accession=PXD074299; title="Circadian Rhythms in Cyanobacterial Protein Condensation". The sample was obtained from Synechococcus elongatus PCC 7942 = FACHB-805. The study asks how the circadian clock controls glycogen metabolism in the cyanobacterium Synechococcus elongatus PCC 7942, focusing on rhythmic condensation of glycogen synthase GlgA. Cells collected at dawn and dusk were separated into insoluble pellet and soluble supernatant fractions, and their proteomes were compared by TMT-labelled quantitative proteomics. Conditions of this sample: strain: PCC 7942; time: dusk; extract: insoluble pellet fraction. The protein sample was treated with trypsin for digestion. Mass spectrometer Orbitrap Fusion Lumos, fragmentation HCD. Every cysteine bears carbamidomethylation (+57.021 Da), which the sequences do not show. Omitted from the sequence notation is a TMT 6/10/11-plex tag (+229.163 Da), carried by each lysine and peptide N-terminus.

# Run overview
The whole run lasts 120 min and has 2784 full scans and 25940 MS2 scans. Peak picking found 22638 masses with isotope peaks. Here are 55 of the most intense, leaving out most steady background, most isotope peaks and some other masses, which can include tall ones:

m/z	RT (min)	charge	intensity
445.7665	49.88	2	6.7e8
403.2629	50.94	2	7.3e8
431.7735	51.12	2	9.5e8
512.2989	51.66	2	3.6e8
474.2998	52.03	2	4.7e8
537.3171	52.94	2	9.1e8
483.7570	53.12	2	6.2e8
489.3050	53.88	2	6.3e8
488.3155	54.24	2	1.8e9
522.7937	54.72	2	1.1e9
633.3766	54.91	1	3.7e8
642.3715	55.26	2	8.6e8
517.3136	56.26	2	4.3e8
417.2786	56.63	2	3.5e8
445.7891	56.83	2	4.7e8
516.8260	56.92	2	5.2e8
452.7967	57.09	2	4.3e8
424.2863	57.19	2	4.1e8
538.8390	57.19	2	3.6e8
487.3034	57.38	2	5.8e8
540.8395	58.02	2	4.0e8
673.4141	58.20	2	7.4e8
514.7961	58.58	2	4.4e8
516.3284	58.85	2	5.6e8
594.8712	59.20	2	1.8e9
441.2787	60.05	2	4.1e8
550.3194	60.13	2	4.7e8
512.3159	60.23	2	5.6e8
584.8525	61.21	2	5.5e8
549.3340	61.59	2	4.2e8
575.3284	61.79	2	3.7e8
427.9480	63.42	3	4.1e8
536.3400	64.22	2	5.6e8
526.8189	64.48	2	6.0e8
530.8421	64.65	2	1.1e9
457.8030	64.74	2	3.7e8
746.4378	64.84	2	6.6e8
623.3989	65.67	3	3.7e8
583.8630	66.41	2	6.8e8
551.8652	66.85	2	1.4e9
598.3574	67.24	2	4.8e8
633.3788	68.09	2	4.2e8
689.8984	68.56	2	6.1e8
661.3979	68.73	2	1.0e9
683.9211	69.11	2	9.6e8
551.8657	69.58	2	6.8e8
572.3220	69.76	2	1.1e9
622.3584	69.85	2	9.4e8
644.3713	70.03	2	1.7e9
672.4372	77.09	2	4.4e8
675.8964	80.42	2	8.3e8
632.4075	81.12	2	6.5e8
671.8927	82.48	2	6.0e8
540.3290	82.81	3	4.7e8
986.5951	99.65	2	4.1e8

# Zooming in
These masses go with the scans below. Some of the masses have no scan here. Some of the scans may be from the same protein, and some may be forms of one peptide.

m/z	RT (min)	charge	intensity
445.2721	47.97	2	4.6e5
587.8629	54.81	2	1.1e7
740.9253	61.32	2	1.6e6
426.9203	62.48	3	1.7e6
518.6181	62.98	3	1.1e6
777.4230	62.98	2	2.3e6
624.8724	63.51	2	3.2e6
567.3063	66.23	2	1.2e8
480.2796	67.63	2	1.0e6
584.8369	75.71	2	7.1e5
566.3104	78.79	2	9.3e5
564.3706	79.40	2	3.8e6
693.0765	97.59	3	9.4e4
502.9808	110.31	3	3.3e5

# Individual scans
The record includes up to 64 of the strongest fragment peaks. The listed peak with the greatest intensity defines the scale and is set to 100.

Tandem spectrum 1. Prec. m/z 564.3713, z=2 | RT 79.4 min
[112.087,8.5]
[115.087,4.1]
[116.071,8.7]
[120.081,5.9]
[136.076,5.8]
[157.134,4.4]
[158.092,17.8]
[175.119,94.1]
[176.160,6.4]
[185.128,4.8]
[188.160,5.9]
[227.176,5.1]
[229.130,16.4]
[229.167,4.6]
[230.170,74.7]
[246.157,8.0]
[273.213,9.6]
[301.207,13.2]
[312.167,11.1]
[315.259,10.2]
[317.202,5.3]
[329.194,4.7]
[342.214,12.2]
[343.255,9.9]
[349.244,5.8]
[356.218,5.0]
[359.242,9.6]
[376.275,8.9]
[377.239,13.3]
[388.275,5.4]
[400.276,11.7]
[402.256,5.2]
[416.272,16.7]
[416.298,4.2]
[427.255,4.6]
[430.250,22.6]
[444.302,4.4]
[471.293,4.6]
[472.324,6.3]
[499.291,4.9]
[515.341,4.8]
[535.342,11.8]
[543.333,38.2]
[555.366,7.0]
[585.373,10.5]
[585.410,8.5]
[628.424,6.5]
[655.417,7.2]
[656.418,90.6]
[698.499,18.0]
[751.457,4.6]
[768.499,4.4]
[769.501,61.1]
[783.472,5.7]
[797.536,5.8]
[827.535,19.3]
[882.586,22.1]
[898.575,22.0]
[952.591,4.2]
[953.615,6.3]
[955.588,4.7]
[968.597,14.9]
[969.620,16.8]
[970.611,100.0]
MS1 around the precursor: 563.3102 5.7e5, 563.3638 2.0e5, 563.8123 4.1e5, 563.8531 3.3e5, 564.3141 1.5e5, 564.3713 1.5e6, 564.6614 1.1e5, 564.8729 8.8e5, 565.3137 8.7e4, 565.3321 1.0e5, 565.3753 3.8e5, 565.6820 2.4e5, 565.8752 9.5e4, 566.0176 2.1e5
Peak assignments: {"y1 +R": 175.119, "y2 +A": 246.157, "y3 +L": 359.242, "y4 +I": 472.324, "y5 +L": 585.410, "y6 +L": 698.499, "y7 +E": 827.535, "b1 +A": 301.207, "b2 +E": 430.250, "b3 +L": 543.333, "b4 +L": 656.418, "b5 +I": 769.501, "b6 +L": 882.586, "b7 +A": 953.615, "y1-NH3": 158.092, "y2-NH3": 229.130, "y3-NH3": 342.214, "a1": 273.213, "a2": 402.256, "a3": 515.341, "a4": 628.424, "p-H2O 2+": 555.366, "LA-CO internal": 157.134, "LA internal": 185.128, "LL internal": 227.176, "ELL internal": 356.218, "immonium R-NH3": 112.087, "intact tag": 230.170}
Possible sequences: {"AELLILAR": "moderate", "AELLLIAR": "very low"}
I/L variants: identical fragment masses.

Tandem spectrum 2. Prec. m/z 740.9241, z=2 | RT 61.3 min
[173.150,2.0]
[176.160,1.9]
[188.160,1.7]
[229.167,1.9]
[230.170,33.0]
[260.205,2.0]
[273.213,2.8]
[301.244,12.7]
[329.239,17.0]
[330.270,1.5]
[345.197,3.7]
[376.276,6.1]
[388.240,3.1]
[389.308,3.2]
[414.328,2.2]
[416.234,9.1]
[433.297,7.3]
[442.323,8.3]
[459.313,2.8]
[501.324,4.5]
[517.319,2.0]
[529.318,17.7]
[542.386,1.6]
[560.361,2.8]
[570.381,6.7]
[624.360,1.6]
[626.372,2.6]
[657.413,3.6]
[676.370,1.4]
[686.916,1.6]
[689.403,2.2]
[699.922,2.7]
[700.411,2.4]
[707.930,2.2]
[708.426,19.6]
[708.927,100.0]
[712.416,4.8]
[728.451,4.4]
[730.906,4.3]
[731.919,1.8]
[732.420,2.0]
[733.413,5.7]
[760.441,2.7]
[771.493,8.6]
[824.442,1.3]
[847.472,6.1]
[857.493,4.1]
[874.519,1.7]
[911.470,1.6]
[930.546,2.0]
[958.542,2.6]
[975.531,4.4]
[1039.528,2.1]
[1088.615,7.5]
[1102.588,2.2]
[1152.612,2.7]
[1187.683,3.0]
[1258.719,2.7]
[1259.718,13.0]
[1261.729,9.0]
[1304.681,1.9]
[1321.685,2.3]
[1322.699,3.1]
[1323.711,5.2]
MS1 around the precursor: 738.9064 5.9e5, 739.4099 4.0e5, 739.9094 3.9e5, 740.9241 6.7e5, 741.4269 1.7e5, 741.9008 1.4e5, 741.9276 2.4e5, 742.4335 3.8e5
Peak assignments: {"y1 +K": 376.276, "y3 +TM[Oxidation]": 624.360, "y5 +AE": 824.442, "y6 +S": 911.470, "y7 +Q": 1039.528, "y8 +L": 1152.612, "b1 +V": 329.239, "b2 +L": 442.323, "b3 +Q": 570.381, "b4 +S": 657.413, "b5 +A": 728.451, "b6 +E": 857.493, "b7 +T": 958.542, "y2-CH4SO": 459.313, "y3-CH4SO": 560.361, "y4-CH4SO": 689.403, "y5-CH4SO": 760.441, "y6-CH4SO": 847.472, "y7-CH4SO": 975.531, "y8-CH4SO": 1088.615, "a1": 301.244, "a2": 414.328, "a3": 542.386, "a7": 930.546, "p-CH4SO 2+": 708.927, "p-H2O 2+": 731.919, "p-NH3 2+": 732.420, "intact tag": 230.170}
Possible sequences: {"VLQSAETM[Oxidation]K": "very high"}

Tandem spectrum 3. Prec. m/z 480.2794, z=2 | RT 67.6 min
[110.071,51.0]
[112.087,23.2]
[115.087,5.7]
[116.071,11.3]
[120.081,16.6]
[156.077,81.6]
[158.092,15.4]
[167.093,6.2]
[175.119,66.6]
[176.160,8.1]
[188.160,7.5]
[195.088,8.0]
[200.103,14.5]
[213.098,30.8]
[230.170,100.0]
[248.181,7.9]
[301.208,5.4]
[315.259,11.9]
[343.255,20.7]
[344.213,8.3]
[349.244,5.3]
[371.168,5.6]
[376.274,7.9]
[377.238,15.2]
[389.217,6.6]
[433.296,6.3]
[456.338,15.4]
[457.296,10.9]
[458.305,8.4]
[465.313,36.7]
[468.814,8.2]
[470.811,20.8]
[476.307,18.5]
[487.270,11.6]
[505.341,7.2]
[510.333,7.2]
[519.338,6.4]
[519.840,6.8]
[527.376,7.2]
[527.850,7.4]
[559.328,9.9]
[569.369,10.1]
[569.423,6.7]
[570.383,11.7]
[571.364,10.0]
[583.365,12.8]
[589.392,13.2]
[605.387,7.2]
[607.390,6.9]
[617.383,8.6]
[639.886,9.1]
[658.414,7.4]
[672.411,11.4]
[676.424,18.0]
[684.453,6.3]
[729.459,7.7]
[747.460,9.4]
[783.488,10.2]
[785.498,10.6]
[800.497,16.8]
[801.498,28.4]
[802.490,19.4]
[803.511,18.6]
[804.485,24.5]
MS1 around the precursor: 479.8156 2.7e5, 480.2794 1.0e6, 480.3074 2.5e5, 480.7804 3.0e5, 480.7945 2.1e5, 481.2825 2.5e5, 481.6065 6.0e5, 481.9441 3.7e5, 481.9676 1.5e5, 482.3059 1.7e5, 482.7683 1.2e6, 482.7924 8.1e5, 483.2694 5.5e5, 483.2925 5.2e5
Peak assignments: {"y1 +H": 156.077, "y2 +G": 213.098, "y4 +SA": 371.168, "b1 +F": 377.238, "b2 +V": 476.307, "b3 +L": 589.392, "b4 +S": 676.424, "b5 +A": 747.460, "b6 +G": 804.485, "y2-H2O": 195.088, "b4-H2O": 658.414, "a1": 349.244, "immonium H": 110.071, "immonium F": 120.081, "intact tag": 230.170}
Possible sequences: {"FVLSAGH": "very high"}

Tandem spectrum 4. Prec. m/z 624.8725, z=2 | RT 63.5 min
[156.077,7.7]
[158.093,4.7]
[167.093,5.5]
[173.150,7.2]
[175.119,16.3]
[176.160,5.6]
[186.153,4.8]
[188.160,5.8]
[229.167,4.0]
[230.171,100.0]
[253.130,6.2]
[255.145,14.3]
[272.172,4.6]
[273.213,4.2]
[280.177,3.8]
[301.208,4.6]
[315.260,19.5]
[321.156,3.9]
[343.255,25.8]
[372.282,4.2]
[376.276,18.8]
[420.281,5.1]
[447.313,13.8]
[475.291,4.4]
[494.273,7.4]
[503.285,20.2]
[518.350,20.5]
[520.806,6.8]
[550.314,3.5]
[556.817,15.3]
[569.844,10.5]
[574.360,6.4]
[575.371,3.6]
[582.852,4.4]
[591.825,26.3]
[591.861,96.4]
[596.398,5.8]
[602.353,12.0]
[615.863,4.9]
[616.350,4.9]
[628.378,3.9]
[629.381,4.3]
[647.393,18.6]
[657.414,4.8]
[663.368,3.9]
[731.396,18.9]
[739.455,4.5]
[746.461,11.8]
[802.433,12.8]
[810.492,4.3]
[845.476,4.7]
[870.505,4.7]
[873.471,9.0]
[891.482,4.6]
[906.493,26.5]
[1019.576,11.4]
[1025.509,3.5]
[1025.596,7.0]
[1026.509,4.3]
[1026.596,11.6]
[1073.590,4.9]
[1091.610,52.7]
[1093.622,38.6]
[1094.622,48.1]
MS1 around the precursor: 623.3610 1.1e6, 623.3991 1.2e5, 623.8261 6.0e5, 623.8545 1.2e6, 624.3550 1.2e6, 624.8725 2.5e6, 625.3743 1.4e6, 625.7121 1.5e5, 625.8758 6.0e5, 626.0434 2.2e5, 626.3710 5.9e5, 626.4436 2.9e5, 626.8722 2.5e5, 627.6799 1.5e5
Peak assignments: {"y1 +K": 376.276, "y2 +A": 447.313, "y3 +A": 518.350, "y4 +E": 647.393, "y5 +V": 746.461, "y6 +C": 906.493, "b1 +L": 343.255, "b2 +C": 503.285, "b3 +V": 602.353, "b4 +E": 731.396, "b5 +A": 802.433, "b6 +A": 873.471, "y4-H2O": 629.381, "a1": 315.260, "a2": 475.291, "a3": 574.360, "a6": 845.476, "p-H2O 2+": 615.863, "intact tag": 230.171, "a3 13C": 575.371}
Possible sequences: {"LCVEAAK": "very high"}

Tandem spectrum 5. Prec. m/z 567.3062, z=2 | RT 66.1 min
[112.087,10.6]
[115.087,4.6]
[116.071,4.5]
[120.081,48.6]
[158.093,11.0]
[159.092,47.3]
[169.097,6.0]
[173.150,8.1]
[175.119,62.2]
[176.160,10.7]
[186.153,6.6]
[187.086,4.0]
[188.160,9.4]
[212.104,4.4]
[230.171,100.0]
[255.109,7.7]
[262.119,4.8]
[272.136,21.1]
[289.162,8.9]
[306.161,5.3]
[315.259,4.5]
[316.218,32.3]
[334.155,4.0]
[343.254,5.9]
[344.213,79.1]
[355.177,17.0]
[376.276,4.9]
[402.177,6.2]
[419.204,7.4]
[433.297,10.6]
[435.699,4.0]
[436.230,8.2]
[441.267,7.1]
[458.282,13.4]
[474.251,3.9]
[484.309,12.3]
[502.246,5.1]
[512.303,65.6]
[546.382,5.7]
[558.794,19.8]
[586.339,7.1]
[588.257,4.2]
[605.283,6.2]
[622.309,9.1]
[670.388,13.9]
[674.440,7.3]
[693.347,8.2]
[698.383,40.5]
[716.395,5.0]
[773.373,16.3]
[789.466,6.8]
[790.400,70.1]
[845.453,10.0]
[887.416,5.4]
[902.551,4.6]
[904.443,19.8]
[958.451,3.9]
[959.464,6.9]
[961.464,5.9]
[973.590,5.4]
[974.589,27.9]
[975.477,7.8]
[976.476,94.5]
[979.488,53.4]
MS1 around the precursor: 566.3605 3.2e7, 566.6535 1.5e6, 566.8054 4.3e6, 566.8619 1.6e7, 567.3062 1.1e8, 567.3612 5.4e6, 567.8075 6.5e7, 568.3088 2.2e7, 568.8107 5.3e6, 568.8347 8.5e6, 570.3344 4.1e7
Peak assignments: {"y1 +R": 175.119, "y2 +N": 289.162, "y3 +F": 436.230, "y4 +W": 622.309, "y5 +A": 693.347, "y6 +P": 790.400, "b1 +N": 344.213, "b2 +P": 441.267, "b3 +A": 512.303, "b4 +W": 698.383, "b5 +F": 845.453, "y1-NH3": 158.093, "y2-NH3": 272.136, "y3-NH3": 419.204, "y4-NH3": 605.283, "y6-NH3": 773.373, "a1": 316.218, "a3": 484.309, "a4": 670.388, "p-NH3 2+": 558.794, "PA internal": 169.097, "FN internal": 262.119, "WF-CO internal": 306.161, "WF internal": 334.155, "PAW internal": 355.177, "PAWF internal": 502.246, "immonium R-NH3": 112.087, "immonium F": 120.081, "immonium W": 159.092, "intact tag": 230.171}
Possible sequences: {"NPAWFNR": "very high"}

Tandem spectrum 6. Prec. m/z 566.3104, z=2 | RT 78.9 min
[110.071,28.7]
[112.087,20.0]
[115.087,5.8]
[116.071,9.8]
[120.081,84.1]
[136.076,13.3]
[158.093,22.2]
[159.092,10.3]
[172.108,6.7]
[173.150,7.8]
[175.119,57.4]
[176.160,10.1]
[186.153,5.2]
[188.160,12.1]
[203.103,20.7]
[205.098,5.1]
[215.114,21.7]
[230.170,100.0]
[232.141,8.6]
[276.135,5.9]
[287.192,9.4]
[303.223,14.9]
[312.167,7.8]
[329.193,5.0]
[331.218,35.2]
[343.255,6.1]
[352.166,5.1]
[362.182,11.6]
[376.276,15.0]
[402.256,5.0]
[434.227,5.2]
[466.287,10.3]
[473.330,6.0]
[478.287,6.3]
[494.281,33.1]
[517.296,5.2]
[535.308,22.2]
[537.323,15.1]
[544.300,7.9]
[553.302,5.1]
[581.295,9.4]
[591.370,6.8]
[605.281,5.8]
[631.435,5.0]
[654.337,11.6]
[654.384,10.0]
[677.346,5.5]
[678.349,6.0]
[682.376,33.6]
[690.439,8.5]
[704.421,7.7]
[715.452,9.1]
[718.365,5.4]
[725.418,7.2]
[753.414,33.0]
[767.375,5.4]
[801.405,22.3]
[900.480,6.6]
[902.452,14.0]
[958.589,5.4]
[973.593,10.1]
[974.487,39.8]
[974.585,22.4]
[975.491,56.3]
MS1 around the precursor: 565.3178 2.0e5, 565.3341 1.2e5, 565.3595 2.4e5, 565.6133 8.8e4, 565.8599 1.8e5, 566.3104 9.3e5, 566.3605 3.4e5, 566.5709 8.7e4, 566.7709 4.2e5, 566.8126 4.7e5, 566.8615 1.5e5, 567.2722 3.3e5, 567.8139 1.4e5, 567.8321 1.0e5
Peak assignments: {"y1 +R": 175.119, "y2 +G": 232.141, "y6": 654.337, "y7 +F": 801.405, "b1 +T": 331.218, "b2 +F": 478.287, "b3 +G": 535.308, "b4 +F": 682.376, "b5 +A": 753.414, "b6 +F": 900.480, "y1-NH3": 158.093, "y2-NH3": 215.114, "y3-NH3": 362.182, "b3-H2O": 517.296, "a1": 303.223, "a4": 654.384, "a5": 725.418, "GFA internal": 276.135, "FGF internal": 352.166, "immonium R-NH3": 112.087, "immonium F": 120.081, "intact tag": 230.170}
Possible sequences: {"TFGFAFGR": "very high"}

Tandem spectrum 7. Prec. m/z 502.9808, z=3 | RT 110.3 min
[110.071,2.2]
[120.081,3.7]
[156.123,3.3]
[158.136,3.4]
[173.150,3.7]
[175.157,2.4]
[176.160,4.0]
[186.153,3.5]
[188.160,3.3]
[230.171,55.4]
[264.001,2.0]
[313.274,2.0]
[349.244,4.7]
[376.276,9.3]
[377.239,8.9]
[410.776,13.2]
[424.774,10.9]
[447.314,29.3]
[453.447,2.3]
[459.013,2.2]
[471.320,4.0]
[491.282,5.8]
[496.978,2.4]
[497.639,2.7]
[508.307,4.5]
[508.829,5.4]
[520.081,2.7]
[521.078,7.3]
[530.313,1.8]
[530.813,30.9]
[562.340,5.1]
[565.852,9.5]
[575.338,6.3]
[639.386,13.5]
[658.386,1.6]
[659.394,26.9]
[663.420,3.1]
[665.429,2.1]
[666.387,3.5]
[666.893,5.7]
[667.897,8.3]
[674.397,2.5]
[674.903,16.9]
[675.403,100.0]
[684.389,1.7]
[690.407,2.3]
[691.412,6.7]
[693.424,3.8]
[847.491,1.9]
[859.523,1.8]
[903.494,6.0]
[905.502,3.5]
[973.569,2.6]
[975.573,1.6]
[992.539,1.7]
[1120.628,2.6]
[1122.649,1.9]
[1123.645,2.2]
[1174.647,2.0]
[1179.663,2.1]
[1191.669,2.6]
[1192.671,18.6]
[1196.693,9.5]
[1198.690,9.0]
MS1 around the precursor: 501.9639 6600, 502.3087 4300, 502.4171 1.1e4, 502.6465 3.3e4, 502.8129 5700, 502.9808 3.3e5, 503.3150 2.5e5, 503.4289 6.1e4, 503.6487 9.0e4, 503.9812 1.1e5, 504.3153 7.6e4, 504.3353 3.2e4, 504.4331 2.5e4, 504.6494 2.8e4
Peak assignments: {"y1 +K": 376.276, "y2 +A": 447.314, "y3 +D": 562.340, "y4 +P": 659.394, "y5 2+ +K": 508.829, "y6 2+ +N": 565.852, "b1 +F": 377.239, "b2 +N": 491.282, "b3 2+ +K": 424.774, "b5 2+ +PD": 530.813, "a1": 349.244, "p-H2O 3+": 496.978, "NKPD internal": 684.389, "immonium F": 120.081, "intact tag": 230.171}
Possible sequences: {"FNKPDAK": "very high"}

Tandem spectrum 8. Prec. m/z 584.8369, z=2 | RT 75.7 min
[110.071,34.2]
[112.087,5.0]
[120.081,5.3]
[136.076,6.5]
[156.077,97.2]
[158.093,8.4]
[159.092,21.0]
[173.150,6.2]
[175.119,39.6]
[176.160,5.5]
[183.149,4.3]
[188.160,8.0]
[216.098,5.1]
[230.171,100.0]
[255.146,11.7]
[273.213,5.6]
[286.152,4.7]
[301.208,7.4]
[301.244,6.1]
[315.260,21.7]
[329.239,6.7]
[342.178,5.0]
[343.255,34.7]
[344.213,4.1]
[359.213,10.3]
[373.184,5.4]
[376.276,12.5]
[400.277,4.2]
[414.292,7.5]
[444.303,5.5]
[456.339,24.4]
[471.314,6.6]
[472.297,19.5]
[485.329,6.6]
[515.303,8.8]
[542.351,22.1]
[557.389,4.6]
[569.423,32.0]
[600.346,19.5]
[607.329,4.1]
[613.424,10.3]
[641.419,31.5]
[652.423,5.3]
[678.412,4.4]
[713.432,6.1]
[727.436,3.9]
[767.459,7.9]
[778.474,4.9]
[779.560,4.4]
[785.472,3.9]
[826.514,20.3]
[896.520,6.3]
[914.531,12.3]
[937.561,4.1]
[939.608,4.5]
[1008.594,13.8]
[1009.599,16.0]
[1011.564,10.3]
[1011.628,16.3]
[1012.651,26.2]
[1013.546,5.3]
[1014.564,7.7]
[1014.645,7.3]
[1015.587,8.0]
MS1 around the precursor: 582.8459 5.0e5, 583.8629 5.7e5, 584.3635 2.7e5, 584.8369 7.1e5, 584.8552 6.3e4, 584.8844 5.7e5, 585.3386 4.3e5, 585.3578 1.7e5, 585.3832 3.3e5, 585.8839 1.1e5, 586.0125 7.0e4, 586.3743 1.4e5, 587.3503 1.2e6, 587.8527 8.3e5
Peak assignments: {"y1 +H": 156.077, "y2 +V": 255.146, "y3 +S": 342.178, "b1 +I": 343.255, "b2 +A": 414.292, "b3 +A": 485.329, "b4 +G": 542.351, "b5 +V": 641.419, "b7 +WS": 914.531, "b7-H2O": 896.520, "a1": 315.260, "a5": 613.424, "VWS internal": 373.184, "immonium H": 110.071, "immonium W": 159.092, "intact tag": 230.171}
Possible sequences: {"IAAGVWSVH": "very high"}
Likely interfering peptide: ILIPISQR, 2+, precursor 584.88. Ions: y1 175.119, b2 456.339, b3 569.423, y5 600.346, y6 713.432, b5 779.560, y7 826.514

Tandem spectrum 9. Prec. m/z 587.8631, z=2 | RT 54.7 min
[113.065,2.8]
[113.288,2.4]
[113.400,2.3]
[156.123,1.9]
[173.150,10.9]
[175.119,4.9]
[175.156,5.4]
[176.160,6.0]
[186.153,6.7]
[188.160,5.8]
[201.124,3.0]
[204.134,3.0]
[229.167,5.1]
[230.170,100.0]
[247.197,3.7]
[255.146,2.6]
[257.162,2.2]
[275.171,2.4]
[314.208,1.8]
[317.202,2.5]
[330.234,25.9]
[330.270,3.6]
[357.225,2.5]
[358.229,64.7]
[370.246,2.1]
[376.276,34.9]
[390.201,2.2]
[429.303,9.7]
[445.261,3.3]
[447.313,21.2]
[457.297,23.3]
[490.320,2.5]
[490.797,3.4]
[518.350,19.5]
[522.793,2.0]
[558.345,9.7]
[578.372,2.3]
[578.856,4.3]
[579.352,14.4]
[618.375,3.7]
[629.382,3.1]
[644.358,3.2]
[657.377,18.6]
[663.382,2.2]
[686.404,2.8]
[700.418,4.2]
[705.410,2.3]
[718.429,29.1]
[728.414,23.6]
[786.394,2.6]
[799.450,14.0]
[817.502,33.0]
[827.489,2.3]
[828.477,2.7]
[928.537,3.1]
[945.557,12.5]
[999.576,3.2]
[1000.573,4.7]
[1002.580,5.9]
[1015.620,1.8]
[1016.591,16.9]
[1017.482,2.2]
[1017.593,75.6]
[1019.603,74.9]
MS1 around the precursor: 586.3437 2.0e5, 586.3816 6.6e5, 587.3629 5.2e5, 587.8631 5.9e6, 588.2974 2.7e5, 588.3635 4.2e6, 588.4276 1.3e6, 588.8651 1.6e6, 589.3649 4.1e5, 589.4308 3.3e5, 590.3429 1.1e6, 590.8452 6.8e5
Peak assignments: {"y1 +K": 376.276, "y2 +A": 447.313, "y3 +A": 518.350, "y5 +EA": 718.429, "y6 +V": 817.502, "b1 +Q": 358.229, "b2 +V": 457.297, "b4 +EA": 657.377, "b5 +A": 728.414, "b6 +A": 799.450, "y5-H2O": 700.418, "a1": 330.234, "a2": 429.303, "a3": 558.345, "a4": 629.382, "p-H2O 2+": 578.856, "p-NH3 2+": 579.352, "intact tag": 230.170}
Possible sequences: {"QVEAAAK": "very high"}

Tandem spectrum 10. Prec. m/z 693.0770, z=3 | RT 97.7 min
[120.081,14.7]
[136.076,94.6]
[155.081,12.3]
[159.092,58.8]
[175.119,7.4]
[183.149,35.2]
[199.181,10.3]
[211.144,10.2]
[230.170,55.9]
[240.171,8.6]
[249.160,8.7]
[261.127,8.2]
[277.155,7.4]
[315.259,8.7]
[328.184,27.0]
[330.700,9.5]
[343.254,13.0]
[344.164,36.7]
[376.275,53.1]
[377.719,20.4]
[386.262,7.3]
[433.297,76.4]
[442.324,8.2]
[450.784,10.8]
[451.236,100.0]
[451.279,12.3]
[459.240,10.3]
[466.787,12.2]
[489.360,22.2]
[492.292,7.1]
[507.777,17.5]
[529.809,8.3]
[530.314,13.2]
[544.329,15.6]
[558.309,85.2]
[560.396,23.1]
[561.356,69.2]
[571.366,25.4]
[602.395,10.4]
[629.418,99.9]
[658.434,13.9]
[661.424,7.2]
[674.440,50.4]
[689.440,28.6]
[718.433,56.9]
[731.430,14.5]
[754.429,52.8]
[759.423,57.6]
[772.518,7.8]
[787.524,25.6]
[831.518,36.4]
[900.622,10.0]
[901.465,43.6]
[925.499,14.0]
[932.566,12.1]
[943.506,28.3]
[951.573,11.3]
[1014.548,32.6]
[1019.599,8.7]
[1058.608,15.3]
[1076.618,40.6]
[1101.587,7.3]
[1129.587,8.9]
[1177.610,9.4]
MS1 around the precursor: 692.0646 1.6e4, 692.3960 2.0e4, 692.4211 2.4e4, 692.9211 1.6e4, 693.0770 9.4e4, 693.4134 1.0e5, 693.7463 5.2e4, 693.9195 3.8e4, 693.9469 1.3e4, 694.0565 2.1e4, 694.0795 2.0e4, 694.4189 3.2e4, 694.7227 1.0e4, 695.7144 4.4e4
Peak assignments: {"y1 +K": 376.275, "y2 +G": 433.297, "y3 +Q": 561.356, "y4 +L": 674.440, "y5 +L": 787.524, "b2 +DN": 459.240, "b3 +V": 558.309, "b5 +PV": 754.429, "b6 +M[Oxidation]": 901.465, "b7 +L": 1014.548, "b8 +Y": 1177.610, "y3-NH3": 544.329, "a3": 530.314, "PVM[Oxidation] internal": 344.164, "immonium Y": 136.076, "intact tag": 230.170}
Possible sequences: {"DNVPVM[Oxidation]LYLLLQGK": "very high"}

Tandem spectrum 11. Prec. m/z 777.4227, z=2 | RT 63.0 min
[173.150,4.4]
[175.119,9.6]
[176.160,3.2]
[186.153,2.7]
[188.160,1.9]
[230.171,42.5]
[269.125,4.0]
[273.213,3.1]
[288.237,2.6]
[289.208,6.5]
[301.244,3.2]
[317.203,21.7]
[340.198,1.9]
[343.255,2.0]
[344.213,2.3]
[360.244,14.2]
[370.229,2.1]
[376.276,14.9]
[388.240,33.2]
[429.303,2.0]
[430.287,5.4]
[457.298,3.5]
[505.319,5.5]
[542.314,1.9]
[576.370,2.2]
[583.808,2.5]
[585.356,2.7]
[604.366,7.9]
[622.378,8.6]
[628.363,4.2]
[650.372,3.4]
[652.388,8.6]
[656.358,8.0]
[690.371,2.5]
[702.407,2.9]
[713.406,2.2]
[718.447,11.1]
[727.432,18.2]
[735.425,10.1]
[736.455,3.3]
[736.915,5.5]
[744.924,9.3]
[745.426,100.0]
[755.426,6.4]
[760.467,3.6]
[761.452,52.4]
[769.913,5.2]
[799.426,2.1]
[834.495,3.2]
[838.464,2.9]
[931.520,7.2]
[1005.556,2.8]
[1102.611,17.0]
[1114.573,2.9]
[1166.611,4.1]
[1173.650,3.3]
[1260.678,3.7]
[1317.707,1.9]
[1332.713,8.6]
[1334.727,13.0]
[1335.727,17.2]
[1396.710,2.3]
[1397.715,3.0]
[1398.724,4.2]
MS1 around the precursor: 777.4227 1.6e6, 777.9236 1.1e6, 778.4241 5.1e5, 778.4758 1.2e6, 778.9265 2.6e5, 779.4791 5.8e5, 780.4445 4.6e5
Peak assignments: {"y1 +K": 376.276, "y2 +E": 505.319, "y3 +F": 652.388, "y4 +M[Oxidation]": 799.426, "y8": 1166.611, "y8 2+": 583.808, "b1 +S": 317.203, "b2 +A": 388.240, "b4 +PG": 542.314, "b5 +N": 656.358, "b6 +V": 755.426, "y4-CH4SO": 735.425, "y5-CH4SO": 834.495, "y7-CH4SO": 1005.556, "y8-CH4SO": 1102.611, "y9-CH4SO": 1173.650, "b2-H2O": 370.229, "b7-CH4SO": 838.464, "b9-CH4SO": 1114.573, "a1": 289.208, "a2": 360.244, "a3": 457.298, "a5": 628.363, "a6": 727.432, "p-CH4SO 2+": 745.426, "PGN internal": 269.125, "intact tag": 230.171}
Possible sequences: {"SAPGNVM[Oxidation]FEK": "very high"}

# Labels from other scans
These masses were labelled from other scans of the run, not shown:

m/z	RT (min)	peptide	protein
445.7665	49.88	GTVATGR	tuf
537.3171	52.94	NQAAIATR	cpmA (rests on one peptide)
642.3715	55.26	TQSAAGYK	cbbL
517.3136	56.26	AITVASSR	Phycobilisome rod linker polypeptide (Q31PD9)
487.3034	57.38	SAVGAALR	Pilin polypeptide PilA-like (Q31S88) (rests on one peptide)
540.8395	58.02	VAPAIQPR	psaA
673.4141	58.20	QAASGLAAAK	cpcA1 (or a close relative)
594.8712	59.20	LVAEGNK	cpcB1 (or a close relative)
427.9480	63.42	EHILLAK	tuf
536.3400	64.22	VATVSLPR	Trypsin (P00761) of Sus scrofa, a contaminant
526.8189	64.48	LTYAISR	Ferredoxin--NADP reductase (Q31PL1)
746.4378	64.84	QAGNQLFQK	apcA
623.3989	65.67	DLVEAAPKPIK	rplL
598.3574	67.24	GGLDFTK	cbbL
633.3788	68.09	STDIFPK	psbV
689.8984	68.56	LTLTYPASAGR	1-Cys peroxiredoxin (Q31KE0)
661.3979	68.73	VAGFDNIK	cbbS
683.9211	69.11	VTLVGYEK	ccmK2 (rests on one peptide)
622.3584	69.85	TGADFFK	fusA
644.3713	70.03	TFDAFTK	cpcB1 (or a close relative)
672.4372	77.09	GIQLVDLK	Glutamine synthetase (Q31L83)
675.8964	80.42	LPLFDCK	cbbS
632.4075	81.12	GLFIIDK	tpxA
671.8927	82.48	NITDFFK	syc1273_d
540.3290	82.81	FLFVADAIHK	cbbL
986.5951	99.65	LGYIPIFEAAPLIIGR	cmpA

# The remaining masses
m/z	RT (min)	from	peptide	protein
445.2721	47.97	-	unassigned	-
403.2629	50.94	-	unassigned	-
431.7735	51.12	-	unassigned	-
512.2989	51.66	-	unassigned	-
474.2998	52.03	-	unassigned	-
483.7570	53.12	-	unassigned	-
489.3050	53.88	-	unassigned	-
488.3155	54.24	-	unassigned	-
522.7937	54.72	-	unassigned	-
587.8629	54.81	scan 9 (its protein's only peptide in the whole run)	QVEAAAK	Synpcc7942_1594 (rests on one peptide)
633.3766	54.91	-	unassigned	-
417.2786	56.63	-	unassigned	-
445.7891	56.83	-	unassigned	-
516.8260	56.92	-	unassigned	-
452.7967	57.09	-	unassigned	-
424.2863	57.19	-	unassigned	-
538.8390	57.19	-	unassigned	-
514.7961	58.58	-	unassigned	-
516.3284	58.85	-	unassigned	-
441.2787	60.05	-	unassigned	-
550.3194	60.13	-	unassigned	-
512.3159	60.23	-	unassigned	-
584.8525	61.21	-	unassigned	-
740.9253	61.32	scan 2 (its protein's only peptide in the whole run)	VLQSAETM[Oxidation]K	Methionine synthase (Q31NG7) (rests on one peptide)
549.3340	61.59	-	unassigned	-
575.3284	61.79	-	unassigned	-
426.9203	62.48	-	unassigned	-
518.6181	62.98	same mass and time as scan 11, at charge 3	SAPGNVM[Oxidation]FEK	Transketolase (Q31QU9)
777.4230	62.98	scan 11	SAPGNVM[Oxidation]FEK	Transketolase (Q31QU9)
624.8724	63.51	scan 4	LCVEAAK	Transketolase (Q31QU9)
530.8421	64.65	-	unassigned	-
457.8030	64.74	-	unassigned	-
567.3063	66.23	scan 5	NPAWFNR	Transketolase (Q31QU9)
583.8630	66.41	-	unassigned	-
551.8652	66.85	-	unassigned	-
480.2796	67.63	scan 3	FVLSAGH	Transketolase (Q31QU9)
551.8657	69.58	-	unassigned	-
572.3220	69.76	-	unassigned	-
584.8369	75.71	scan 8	IAAGVWSVH	psaL
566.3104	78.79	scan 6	TFGFAFGR	katG
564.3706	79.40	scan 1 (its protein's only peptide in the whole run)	AELLILAR (I or L uncertain)	xseA (rests on one peptide)
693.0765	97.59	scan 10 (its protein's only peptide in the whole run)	DNVPVM[Oxidation]LYLLLQGK	beta-fructofuranosidase (Q31R90) (rests on one peptide)
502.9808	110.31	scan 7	FNKPDAK	Transketolase (Q31QU9)

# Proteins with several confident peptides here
- Scans 3, 4, 5, 7 and 11: 5 peptides of Transketolase (Synpcc7942_0538, Q31QU9). These scans cover residues 56-62, 65-71, 143-149, 567-573 and 642-651 of its 668 residues.